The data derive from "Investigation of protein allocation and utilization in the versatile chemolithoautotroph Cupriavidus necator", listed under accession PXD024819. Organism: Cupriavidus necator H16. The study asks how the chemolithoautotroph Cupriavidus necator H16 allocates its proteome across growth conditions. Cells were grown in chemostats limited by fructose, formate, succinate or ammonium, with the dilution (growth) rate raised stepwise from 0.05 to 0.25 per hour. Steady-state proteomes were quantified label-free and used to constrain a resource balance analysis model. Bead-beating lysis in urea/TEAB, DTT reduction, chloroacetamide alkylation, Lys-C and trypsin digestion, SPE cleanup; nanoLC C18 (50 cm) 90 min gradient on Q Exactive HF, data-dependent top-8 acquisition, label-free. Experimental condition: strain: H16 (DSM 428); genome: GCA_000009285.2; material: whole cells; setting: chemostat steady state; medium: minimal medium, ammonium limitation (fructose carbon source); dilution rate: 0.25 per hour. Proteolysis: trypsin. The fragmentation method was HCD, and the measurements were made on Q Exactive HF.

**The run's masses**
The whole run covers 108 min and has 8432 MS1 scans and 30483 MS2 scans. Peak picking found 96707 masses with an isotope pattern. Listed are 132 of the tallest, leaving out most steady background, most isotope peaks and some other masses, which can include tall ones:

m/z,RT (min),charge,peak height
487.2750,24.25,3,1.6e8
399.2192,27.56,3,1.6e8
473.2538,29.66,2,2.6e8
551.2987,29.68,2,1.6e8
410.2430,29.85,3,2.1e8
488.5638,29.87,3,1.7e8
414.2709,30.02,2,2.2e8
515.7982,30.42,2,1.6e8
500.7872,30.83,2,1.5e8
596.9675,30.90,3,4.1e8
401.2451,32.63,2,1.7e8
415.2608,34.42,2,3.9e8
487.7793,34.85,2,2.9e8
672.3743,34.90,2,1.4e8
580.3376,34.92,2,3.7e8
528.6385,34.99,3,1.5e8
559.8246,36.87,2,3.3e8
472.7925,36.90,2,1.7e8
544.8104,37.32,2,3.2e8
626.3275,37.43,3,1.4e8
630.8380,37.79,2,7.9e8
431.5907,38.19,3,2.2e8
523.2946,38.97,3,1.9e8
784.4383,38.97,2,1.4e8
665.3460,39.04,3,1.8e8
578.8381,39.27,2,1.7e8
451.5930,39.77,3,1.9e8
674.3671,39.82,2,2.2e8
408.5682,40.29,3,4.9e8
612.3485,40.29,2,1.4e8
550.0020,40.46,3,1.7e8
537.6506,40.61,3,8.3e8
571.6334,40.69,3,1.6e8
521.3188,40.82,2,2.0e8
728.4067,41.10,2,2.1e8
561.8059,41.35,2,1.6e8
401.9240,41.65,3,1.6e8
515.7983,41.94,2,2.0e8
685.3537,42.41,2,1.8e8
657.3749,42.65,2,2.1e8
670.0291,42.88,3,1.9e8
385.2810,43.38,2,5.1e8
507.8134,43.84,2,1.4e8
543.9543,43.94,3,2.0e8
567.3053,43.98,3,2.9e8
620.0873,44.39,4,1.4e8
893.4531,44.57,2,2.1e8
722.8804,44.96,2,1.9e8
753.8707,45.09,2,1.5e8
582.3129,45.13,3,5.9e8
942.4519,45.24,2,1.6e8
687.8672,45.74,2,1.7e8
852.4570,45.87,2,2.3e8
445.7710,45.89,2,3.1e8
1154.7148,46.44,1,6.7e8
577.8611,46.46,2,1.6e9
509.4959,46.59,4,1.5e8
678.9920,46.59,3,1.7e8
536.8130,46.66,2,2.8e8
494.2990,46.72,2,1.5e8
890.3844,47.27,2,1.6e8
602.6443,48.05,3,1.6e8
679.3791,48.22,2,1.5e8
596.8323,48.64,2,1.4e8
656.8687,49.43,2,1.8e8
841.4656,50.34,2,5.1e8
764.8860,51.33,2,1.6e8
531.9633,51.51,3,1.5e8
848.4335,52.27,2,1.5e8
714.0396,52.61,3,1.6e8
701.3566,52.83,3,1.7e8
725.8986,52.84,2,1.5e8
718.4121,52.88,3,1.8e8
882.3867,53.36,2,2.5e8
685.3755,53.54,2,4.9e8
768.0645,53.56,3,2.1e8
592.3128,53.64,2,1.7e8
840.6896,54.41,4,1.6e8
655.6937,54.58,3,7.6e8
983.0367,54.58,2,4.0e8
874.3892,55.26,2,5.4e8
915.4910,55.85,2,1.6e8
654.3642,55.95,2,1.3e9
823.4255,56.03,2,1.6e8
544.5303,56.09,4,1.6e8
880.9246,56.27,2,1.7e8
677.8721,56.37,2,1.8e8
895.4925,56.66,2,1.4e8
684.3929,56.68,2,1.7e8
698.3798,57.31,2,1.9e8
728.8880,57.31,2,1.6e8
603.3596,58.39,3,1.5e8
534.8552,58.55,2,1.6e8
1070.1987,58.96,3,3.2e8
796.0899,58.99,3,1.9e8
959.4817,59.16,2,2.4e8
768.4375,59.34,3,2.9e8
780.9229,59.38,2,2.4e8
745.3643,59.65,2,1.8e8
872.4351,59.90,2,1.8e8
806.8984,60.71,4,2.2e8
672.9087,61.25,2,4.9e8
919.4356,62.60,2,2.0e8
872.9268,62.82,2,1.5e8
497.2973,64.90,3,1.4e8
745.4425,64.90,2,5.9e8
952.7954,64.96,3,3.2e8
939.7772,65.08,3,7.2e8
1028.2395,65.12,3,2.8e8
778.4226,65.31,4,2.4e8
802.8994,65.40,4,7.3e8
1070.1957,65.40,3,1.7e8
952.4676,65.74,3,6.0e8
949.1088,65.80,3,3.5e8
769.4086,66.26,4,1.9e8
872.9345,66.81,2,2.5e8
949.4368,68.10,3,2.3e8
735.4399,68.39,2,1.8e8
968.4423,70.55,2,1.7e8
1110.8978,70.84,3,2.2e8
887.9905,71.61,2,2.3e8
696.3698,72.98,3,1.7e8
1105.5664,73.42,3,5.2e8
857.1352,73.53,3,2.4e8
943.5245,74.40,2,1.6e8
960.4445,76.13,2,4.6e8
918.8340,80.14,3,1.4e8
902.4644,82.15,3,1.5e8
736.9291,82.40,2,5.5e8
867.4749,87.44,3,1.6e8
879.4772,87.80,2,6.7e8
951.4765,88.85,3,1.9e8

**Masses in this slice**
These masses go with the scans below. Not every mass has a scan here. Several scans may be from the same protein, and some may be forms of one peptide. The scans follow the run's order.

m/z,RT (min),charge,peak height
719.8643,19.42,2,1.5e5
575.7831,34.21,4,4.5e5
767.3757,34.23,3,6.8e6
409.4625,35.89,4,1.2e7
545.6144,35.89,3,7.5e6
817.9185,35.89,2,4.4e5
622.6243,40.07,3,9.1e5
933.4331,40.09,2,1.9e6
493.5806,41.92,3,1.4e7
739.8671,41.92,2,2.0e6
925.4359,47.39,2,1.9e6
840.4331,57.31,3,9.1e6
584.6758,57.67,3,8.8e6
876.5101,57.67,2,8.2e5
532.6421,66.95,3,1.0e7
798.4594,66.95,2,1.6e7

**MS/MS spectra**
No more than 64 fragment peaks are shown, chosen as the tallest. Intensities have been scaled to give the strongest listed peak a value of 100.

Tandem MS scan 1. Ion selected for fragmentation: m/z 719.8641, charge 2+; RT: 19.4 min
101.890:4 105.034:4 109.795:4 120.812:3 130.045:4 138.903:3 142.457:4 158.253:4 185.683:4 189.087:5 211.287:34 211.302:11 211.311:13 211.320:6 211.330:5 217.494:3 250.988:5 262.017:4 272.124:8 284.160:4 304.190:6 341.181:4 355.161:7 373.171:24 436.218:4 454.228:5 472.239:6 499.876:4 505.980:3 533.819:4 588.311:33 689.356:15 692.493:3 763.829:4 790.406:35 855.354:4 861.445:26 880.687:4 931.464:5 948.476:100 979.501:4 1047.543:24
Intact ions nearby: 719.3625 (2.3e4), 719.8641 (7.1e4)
Putative IDs:
* TSTTVSATTPSAGTR picked at isotope +1 - firm, 99%
Interpreted peaks: 588.311 = y6, 689.356 = y7, 790.406 = y8, 861.445 = y9, 948.476 = y10, 1047.543 = y11, 189.087 = b2, 272.124 = b3-H2O, 373.171 = b4-H2O, 472.239 = b5-H2O

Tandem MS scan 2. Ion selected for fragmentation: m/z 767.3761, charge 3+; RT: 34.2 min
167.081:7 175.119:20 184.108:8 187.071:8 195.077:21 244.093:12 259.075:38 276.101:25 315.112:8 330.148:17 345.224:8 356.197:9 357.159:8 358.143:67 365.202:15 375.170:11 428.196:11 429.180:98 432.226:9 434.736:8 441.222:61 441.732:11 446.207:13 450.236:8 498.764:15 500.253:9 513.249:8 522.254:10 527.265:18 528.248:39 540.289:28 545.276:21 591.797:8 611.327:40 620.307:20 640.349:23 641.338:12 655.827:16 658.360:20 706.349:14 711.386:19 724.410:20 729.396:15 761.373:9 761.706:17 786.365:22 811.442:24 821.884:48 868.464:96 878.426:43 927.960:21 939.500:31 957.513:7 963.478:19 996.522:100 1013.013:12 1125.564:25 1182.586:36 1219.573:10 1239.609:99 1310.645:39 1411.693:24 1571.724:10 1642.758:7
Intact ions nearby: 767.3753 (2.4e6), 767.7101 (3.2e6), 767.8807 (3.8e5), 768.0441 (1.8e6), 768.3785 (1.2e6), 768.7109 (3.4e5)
Putative IDs:
* QM[+15.9949]VAVIAC[+57.0215]TAGGEGAGSLAVHER - firm, 99%
Interpreted peaks: 175.119 = y1, 441.222 = y3, 540.289 = y4, 611.327 = y5, 724.410 = y6, 811.442 = y7, 868.464 = y8, 434.736 = y8++, 939.500 = y9, 996.522 = y10, 498.764 = y10++, 1125.564 = y11, 1182.586 = y12, 591.797 = y12++, 1239.609 = y13, 620.307 = y13++, 1310.645 = y14, 655.827 = y14++, 1411.693 = y15, 706.349 = y15++, 1571.724 = y16, 786.365 = y16++, 1642.758 = y17, 821.884 = y17++, 878.426 = y18++, 927.960 = y19++, 963.478 = y20++, 1013.013 = y21++, 276.101 = b2, 375.170 = b3, 446.207 = b4, 545.276 = b5, 658.360 = b6, 729.396 = b7, 259.075 = b2-NH3, 357.159 = b3-H2O, 358.143 = b3-NH3, 428.196 = b4-H2O, 429.180 = b4-NH3, 527.265 = b5-H2O, 528.248 = b5-NH3, 640.349 = b6-H2O, 641.338 = b6-NH3, 711.386 = b7-H2O, 761.373 = precursor-H2O+++, 761.706 = precursor-NH3+++, 187.071 = internal GE, 244.093 = internal GGE

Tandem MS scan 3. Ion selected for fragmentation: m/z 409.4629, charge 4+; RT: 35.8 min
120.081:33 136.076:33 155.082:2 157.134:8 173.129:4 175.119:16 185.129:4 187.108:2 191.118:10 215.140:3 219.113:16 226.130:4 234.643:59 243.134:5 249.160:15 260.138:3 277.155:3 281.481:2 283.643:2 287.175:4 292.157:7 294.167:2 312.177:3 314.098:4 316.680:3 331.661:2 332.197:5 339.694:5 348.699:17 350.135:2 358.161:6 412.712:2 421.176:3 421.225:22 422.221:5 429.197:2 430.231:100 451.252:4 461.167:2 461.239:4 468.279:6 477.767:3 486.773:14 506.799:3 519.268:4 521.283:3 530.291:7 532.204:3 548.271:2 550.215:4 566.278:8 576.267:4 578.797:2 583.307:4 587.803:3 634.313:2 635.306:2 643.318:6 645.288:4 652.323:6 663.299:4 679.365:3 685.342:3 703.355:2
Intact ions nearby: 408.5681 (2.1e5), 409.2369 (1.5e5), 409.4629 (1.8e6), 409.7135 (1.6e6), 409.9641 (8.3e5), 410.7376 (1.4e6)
Putative IDs:
* FAIEDSIYIDHRR - firm, 99%
Interpreted peaks: 175.119 = y1, 468.279 = y3, 234.643 = y3++, 583.307 = y4, 292.157 = y4++, 348.699 = y5++, 430.231 = y6++, 486.773 = y7++, 530.291 = y8++, 587.803 = y9++, 652.323 = y10++, 219.113 = b2, 332.197 = b3, 461.239 = b4, 576.267 = b5, 663.299 = b6, 451.252 = y3-NH3, 226.130 = y3-NH3++, 566.278 = y4-NH3, 283.643 = y4-NH3++, 679.365 = y5-NH3, 339.694 = y5-H2O++, 421.225 = y6-H2O++, 477.767 = y7-H2O++, 521.283 = y8-H2O++, 578.797 = y9-H2O++, 643.318 = y10-H2O++, 645.288 = b6-H2O, 191.118 = a2, 548.271 = a5, 635.306 = a6, 157.134 = internal AI-CO, 185.129 = internal AI, 215.140 = internal IE-CO, 243.134 = internal IE, 249.160 = internal IY-CO, 277.155 = internal IY, 294.167 = internal HR, 358.161 = internal IED, 429.197 = internal AIED, 120.081 = F immonium, 136.076 = Y immonium

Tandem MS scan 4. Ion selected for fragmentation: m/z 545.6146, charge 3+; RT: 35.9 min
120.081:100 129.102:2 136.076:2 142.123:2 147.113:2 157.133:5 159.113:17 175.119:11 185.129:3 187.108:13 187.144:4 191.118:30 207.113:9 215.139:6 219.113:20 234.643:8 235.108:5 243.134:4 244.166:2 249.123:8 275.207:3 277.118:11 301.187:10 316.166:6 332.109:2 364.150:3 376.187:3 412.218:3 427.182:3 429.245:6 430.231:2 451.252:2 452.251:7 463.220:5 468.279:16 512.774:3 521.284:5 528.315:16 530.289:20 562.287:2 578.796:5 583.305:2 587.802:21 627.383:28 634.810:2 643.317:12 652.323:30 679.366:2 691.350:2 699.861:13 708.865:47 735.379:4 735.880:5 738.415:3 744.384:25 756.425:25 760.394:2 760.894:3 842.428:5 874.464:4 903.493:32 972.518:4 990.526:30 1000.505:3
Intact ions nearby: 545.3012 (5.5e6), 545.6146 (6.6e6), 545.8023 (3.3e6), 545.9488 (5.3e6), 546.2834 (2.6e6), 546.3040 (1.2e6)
Same neutral mass as scan 3, in a different charge state and at about the same time. Shared peaks include scan 3's y1, y3, y3++, y4, y6++, y8++, y9++ and y10++.
Putative IDs:
* FAIEDSIYIDHRR - firm, 99%
Interpreted peaks: 175.119 = y1, 468.279 = y3, 234.643 = y3++, 583.305 = y4, 430.231 = y6++, 530.289 = y8++, 587.802 = y9++, 652.323 = y10++, 708.865 = y11++, 744.384 = y12++, 219.113 = b2, 451.252 = y3-NH3, 679.366 = y5-NH3, 842.428 = y6-NH3, 521.284 = y8-H2O++, 578.796 = y9-H2O++, 643.317 = y10-H2O++, 699.861 = y11-H2O++, 735.379 = y12-H2O++, 191.118 = a2, 157.133 = internal AI-CO, 185.129 = internal AI, 215.139 = internal IE-CO, 243.134 = internal IE, 332.109 = internal EDS, 120.081 = F immonium, 136.076 = Y immonium, 735.880 = y12-H2O++ M+1
Likely interfering peptide: VSFEVVQGPK (2+), giving 147.113 = y1, 187.108 = b2, 244.166 = y2, 301.187 = y3, 429.245 = y4, 463.220 = b4, 528.315 = y5, 562.287 = b5, 627.383 = y6, 756.425 = y7, 903.493 = y8, 990.526 = y9

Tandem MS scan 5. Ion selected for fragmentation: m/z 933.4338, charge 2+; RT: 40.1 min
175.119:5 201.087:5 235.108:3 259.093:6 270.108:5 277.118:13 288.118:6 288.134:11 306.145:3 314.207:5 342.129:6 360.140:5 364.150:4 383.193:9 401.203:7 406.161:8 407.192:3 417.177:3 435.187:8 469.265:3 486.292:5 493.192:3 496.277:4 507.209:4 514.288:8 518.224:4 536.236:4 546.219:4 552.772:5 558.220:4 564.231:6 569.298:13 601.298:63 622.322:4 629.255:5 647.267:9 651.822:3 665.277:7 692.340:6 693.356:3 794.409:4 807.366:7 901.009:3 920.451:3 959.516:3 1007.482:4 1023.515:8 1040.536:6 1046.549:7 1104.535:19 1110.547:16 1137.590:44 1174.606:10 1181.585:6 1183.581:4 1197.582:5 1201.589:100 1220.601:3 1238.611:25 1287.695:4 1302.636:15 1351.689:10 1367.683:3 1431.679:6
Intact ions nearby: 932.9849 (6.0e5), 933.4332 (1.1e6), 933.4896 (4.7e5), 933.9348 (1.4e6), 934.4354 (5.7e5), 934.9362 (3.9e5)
Putative IDs:
* ASFEETPPSLDEM[+15.9949]QLR - firm, 99%
Interpreted peaks: 175.119 = y1, 692.340 = y5, 807.366 = y6, 920.451 = y7, 1007.482 = y8, 1104.535 = y9, 552.772 = y9++, 1201.589 = y10, 601.298 = y10++, 1302.636 = y11, 651.822 = y11++, 1431.679 = y12, 306.145 = b3, 435.187 = b4, 564.231 = b5, 665.277 = b6, 1040.536 = y9-CH4SO, 1137.590 = y10-CH4SO, 1183.581 = y10-H2O, 569.298 = y10-CH4SO++, 1367.683 = y12-CH4SO, 288.134 = b3-H2O, 417.177 = b4-H2O, 546.219 = b5-H2O, 647.267 = b6-H2O, 407.192 = a4, 536.236 = a5, 235.108 = internal SF, 259.093 = internal EE, 277.118 = internal FE, 342.129 = internal EET-H2O, 360.140 = internal EET, 364.150 = internal SFE, 383.193 = internal TPPS, 406.161 = internal FEE, 493.192 = internal SFEE, 507.209 = internal FEET, 518.224 = internal EM[+15.9949]QL

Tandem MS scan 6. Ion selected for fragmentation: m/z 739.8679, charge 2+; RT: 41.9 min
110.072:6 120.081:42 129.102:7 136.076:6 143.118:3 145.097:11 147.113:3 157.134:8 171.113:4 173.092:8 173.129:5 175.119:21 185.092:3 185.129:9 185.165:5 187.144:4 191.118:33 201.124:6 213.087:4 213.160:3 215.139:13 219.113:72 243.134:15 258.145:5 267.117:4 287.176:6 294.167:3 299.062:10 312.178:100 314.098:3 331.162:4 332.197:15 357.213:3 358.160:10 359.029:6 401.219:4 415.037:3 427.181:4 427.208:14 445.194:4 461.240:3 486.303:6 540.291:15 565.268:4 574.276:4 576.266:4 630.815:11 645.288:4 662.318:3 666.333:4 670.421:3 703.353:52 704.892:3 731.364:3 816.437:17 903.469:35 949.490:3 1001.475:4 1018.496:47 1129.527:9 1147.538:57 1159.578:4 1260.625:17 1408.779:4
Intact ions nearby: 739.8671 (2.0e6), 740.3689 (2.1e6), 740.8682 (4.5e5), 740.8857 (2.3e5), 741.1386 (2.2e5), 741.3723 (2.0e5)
Compared with scan 4, this peptide measures about 156.10 Da lighter. Shared peaks include that scan's b2 and y1. Shifted by that mass, divided by the ion's charge: that scan's y3 to 312.178 (y2 here), y4 to 427.208 (y3 here), y10++ to 574.276 (y9++ here), y11++ to 630.815 (y10++ here), y12++ to 666.333 (y11++ here).
Putative IDs:
* FAIEDSIYIDHR - firm, 99%
Interpreted peaks: 175.119 = y1, 312.178 = y2, 427.208 = y3, 540.291 = y4, 703.353 = y5, 816.437 = y6, 903.469 = y7, 1018.496 = y8, 1147.538 = y9, 574.276 = y9++, 1260.625 = y10, 630.815 = y10++, 666.333 = y11++, 219.113 = b2, 332.197 = b3, 461.240 = b4, 576.266 = b5, 294.167 = y2-H2O, 1001.475 = y8-NH3, 1129.527 = y9-H2O, 565.268 = y9-H2O++, 645.288 = b6-H2O, 191.118 = a2, 157.134 = internal AI-CO, 173.129 = internal SI-CO, 185.129 = internal AI, 201.124 = internal SI, 215.139 = internal IE-CO, 243.134 = internal IE, 358.160 = internal IED, 445.194 = internal IEDS, 110.072 = H immonium, 120.081 = F immonium, 136.076 = Y immonium

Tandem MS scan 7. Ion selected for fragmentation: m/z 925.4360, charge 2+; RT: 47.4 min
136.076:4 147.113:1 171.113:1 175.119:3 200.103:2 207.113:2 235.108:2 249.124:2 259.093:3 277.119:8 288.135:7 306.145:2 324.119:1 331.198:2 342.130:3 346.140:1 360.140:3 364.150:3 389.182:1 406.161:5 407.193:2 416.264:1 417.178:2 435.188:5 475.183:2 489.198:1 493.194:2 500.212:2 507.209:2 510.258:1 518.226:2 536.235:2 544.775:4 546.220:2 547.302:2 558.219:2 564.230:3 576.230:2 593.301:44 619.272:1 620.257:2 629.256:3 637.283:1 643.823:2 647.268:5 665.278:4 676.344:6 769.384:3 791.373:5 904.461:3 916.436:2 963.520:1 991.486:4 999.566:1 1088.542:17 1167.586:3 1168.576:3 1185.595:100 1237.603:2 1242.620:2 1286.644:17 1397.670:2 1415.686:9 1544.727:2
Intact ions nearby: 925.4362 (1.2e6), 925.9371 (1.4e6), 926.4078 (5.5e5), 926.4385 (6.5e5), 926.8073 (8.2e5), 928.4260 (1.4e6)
Relative to scan 5, this peptide measures about 16.00 Da lighter. The peaks in common include scan 5's b3, b4, b5, b6 and y1. Moved by the same mass: scan 5's y5 to 676.344, y6 to 791.373, y7 to 904.461, y8 to 991.486, y9 to 1088.542.
Putative IDs:
* ASFEETPPSLDEMQLR - firm, 99%
Interpreted peaks: 175.119 = y1, 416.264 = y3, 547.302 = y4, 676.344 = y5, 791.373 = y6, 904.461 = y7, 991.486 = y8, 1088.542 = y9, 544.775 = y9++, 1185.595 = y10, 593.301 = y10++, 1286.644 = y11, 643.823 = y11++, 1415.686 = y12, 1544.727 = y13, 306.145 = b3, 435.188 = b4, 564.230 = b5, 665.278 = b6, 1167.586 = y10-H2O, 1168.576 = y10-NH3, 1397.670 = y12-H2O, 288.135 = b3-H2O, 417.178 = b4-H2O, 546.220 = b5-H2O, 647.268 = b6-H2O, 407.193 = a4, 536.235 = a5, 637.283 = a6, 916.436 = precursor-H2O++, 207.113 = internal SF-CO, 235.108 = internal SF, 249.124 = internal FE-CO, 259.093 = internal EE, 277.119 = internal FE, 342.130 = internal EET-H2O, 346.140 = internal SFE-H2O, 360.140 = internal EET, 364.150 = internal SFE, 406.161 = internal FEE, 489.198 = internal LDEM, 493.194 = internal SFEE, 507.209 = internal FEET, 510.258 = internal PPSLD

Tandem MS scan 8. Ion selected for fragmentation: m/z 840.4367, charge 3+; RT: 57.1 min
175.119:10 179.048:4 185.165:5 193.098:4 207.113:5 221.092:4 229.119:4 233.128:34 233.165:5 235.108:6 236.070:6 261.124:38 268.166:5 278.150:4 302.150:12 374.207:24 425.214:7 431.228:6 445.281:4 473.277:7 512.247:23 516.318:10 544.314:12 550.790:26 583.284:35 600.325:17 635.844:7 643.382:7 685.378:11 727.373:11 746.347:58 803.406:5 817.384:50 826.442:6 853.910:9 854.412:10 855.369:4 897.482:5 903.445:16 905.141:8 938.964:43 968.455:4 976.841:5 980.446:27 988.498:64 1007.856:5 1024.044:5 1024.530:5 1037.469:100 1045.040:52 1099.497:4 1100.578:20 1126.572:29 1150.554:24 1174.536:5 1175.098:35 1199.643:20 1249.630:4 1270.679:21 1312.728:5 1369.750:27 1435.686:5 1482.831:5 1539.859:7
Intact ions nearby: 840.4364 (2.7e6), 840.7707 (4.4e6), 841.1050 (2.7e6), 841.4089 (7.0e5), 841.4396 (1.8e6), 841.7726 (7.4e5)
Putative IDs:
* GLPYLVAVRDGEVLGYAYASSYR - firm, 99%
Interpreted peaks: 175.119 = y1, 425.214 = y3, 512.247 = y4, 583.284 = y5, 746.347 = y6, 817.384 = y7, 980.446 = y8, 1037.469 = y9, 1150.554 = y10, 1249.630 = y11, 1435.686 = y13, 853.910 = y15++, 903.445 = y16++, 938.964 = y17++, 988.498 = y18++, 1045.040 = y19++, 1126.572 = y20++, 1175.098 = y21++, 268.166 = b3, 431.228 = b4, 544.314 = b5, 643.382 = b6, 1270.679 = b12, 635.844 = b12++, 1369.750 = b13, 685.378 = b13++, 1482.831 = b14, 1539.859 = b15, 516.318 = a5, 193.098 = internal GY-CO, 207.113 = internal YA-CO, 221.092 = internal GY, 229.119 = internal EV, 233.128 = internal PY-CO, 235.108 = internal YA, 261.124 = internal PY, 374.207 = internal LPY, 473.277 = internal PYLV, 854.412 = y15++ M+1

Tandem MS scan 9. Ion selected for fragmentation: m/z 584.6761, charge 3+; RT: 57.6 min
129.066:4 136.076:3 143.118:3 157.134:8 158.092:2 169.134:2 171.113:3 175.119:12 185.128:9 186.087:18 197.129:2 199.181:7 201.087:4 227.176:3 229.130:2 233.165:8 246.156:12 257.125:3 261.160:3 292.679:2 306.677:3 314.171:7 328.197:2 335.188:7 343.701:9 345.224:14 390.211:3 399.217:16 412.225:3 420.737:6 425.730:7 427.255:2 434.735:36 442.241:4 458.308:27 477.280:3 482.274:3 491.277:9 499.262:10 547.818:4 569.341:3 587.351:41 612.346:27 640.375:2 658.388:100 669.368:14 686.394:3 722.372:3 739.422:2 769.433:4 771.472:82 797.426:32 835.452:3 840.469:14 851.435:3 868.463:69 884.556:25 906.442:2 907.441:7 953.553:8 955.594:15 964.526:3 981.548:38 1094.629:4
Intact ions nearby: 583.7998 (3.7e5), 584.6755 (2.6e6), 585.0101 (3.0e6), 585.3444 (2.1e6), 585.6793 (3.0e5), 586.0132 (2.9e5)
Putative IDs:
* RVGEGLGQALLAELVAR - firm, 99%
Interpreted peaks: 175.119 = y1, 246.156 = y2, 345.224 = y3, 458.308 = y4, 587.351 = y5, 658.388 = y6, 771.472 = y7, 884.556 = y8, 955.594 = y9, 442.241 = b4, 499.262 = b5, 612.346 = b6, 306.677 = b6++, 669.368 = b7, 335.188 = b7++, 797.426 = b8, 399.217 = b8++, 868.463 = b9, 434.735 = b9++, 981.548 = b10, 491.277 = b10++, 1094.629 = b11, 547.818 = b11++, 158.092 = y1-NH3, 229.130 = y2-NH3, 328.197 = y3-NH3, 569.341 = y5-H2O, 640.375 = y6-H2O, 390.211 = b8-H2O++, 851.435 = b9-NH3, 425.730 = b9-H2O++, 964.526 = b10-NH3, 482.274 = b10-H2O++, 769.433 = a8, 840.469 = a9, 953.553 = a10, 143.118 = internal GL-CO, 157.134 = internal AL-CO, 171.113 = internal GL, 185.128 = internal AL, 186.087 = internal GQ, 199.181 = internal LL-CO, 201.087 = internal AE, 227.176 = internal LL, 257.125 = internal GQA, 314.171 = internal LAE, 427.255 = internal LLAE

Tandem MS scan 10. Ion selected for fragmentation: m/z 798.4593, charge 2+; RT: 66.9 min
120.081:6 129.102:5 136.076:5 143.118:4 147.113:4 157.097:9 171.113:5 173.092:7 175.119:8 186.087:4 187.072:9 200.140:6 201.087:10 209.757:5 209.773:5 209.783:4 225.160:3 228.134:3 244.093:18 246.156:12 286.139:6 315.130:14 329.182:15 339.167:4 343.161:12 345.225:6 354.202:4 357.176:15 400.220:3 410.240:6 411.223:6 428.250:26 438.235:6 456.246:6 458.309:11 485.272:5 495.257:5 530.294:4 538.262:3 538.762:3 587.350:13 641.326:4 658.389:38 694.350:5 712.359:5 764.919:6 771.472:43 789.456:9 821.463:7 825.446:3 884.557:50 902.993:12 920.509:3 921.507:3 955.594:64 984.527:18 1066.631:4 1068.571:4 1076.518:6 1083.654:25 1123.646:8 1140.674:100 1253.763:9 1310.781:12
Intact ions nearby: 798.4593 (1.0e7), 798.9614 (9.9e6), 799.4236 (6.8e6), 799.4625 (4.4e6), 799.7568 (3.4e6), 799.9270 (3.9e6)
Against scan 9, this peptide measures about 156.10 Da lighter. Recurring here: scan 9's y2, y3, y4, y5, y6, y7, y8 and y9. Moved by the same mass: scan 9's b4 to 286.139 (b3 here), b5 to 343.161 (b4 here), b6 to 456.246 (b5 here), b8 to 641.326 (b7 here), b9 to 712.359 (b8 here).
Putative IDs:
* VGEGLGQALLAELVAR - firm, 99%
Interpreted peaks: 175.119 = y1, 246.156 = y2, 345.225 = y3, 458.309 = y4, 587.350 = y5, 658.389 = y6, 771.472 = y7, 884.557 = y8, 955.594 = y9, 1083.654 = y10, 1140.674 = y11, 1253.763 = y12, 1310.781 = y13, 157.097 = b2, 286.139 = b3, 343.161 = b4, 456.246 = b5, 641.326 = b7, 712.359 = b8, 825.446 = b9, 1066.631 = y10-NH3, 1123.646 = y11-NH3, 438.235 = b5-H2O, 495.257 = b6-H2O, 694.350 = b8-H2O, 921.507 = b10-NH3, 129.102 = a2, 428.250 = a5, 789.456 = precursor-H2O++, 143.118 = internal GL-CO, 171.113 = internal GL, 173.092 = internal AE-CO, 186.087 = internal GQ, 187.072 = internal GE, 201.087 = internal AE, 228.134 = internal GLG, 244.093 = internal GEG, 357.176 = internal GEGL

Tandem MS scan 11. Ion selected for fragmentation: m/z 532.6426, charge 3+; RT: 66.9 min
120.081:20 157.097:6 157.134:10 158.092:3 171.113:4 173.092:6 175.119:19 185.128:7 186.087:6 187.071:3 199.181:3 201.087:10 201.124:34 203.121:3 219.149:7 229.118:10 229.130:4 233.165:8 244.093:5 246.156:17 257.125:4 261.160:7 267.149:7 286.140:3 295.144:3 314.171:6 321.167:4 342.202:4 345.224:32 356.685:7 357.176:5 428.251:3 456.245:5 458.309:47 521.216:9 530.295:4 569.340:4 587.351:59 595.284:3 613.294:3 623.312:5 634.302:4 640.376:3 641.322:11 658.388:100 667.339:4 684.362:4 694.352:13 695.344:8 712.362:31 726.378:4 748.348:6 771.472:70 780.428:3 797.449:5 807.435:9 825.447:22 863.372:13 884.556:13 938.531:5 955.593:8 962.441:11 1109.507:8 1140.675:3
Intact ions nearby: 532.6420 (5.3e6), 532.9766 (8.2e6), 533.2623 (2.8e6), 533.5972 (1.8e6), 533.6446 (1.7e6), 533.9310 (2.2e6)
The same neutral mass as scan 10, in a different charge state and at about the same time. Shared peaks include scan 10's y3, y4, y5, y6, y7, y8, y9 and y11.
Putative IDs:
* VGEGLGQALLAELVAR - firm, 99%
Interpreted peaks: 175.119 = y1, 246.156 = y2, 345.224 = y3, 458.309 = y4, 587.351 = y5, 658.388 = y6, 771.472 = y7, 884.556 = y8, 955.593 = y9, 1140.675 = y11, 157.097 = b2, 286.140 = b3, 456.245 = b5, 641.322 = b7, 712.362 = b8, 825.447 = b9, 938.531 = b10, 158.092 = y1-NH3, 229.130 = y2-NH3, 569.340 = y5-H2O, 640.376 = y6-H2O, 623.312 = b7-H2O, 694.352 = b8-H2O, 807.435 = b9-H2O, 428.251 = a5, 797.449 = a9, 157.134 = internal AL-CO, 171.113 = internal GL, 173.092 = internal AE-CO, 185.128 = internal AL, 186.087 = internal GQ, 187.071 = internal GE, 201.087 = internal AE, 244.093 = internal GEG, 257.125 = internal GQA, 314.171 = internal LAE, 342.202 = internal ELV, 357.176 = internal GEGL

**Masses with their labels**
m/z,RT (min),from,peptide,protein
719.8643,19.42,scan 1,TSTTVSATTPSAGTR picked at isotope +1,pat
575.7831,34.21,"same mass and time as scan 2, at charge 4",QM[+15.9949]VAVIAC[+57.0215]TAGGEGAGSLAVHER,pat
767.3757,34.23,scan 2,QM[+15.9949]VAVIAC[+57.0215]TAGGEGAGSLAVHER,pat
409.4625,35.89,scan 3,FAIEDSIYIDHRR,pat
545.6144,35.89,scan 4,FAIEDSIYIDHRR,pat
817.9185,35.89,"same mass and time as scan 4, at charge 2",FAIEDSIYIDHRR,pat
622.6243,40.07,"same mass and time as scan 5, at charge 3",ASFEETPPSLDEM[+15.9949]QLR,pat
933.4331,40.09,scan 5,ASFEETPPSLDEM[+15.9949]QLR,pat
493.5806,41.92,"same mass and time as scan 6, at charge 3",FAIEDSIYIDHR,pat
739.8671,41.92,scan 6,FAIEDSIYIDHR,pat
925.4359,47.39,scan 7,ASFEETPPSLDEMQLR,pat
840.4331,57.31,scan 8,GLPYLVAVRDGEVLGYAYASSYR,pat
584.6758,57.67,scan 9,RVGEGLGQALLAELVAR,pat
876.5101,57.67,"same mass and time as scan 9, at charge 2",RVGEGLGQALLAELVAR,pat
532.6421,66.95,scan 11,VGEGLGQALLAELVAR,pat
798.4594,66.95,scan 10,VGEGLGQALLAELVAR,pat

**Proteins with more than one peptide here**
- Scans 1, 2, 3, 4, 5, 6, 7, 8, 9, 10 and 11: 8 peptides of N-acetyltransferase family protein (pat, Q0K5S7). These scans cover residues 2-16, 45-60, 68-90, 97-125 and 133-155 of its 193 residues.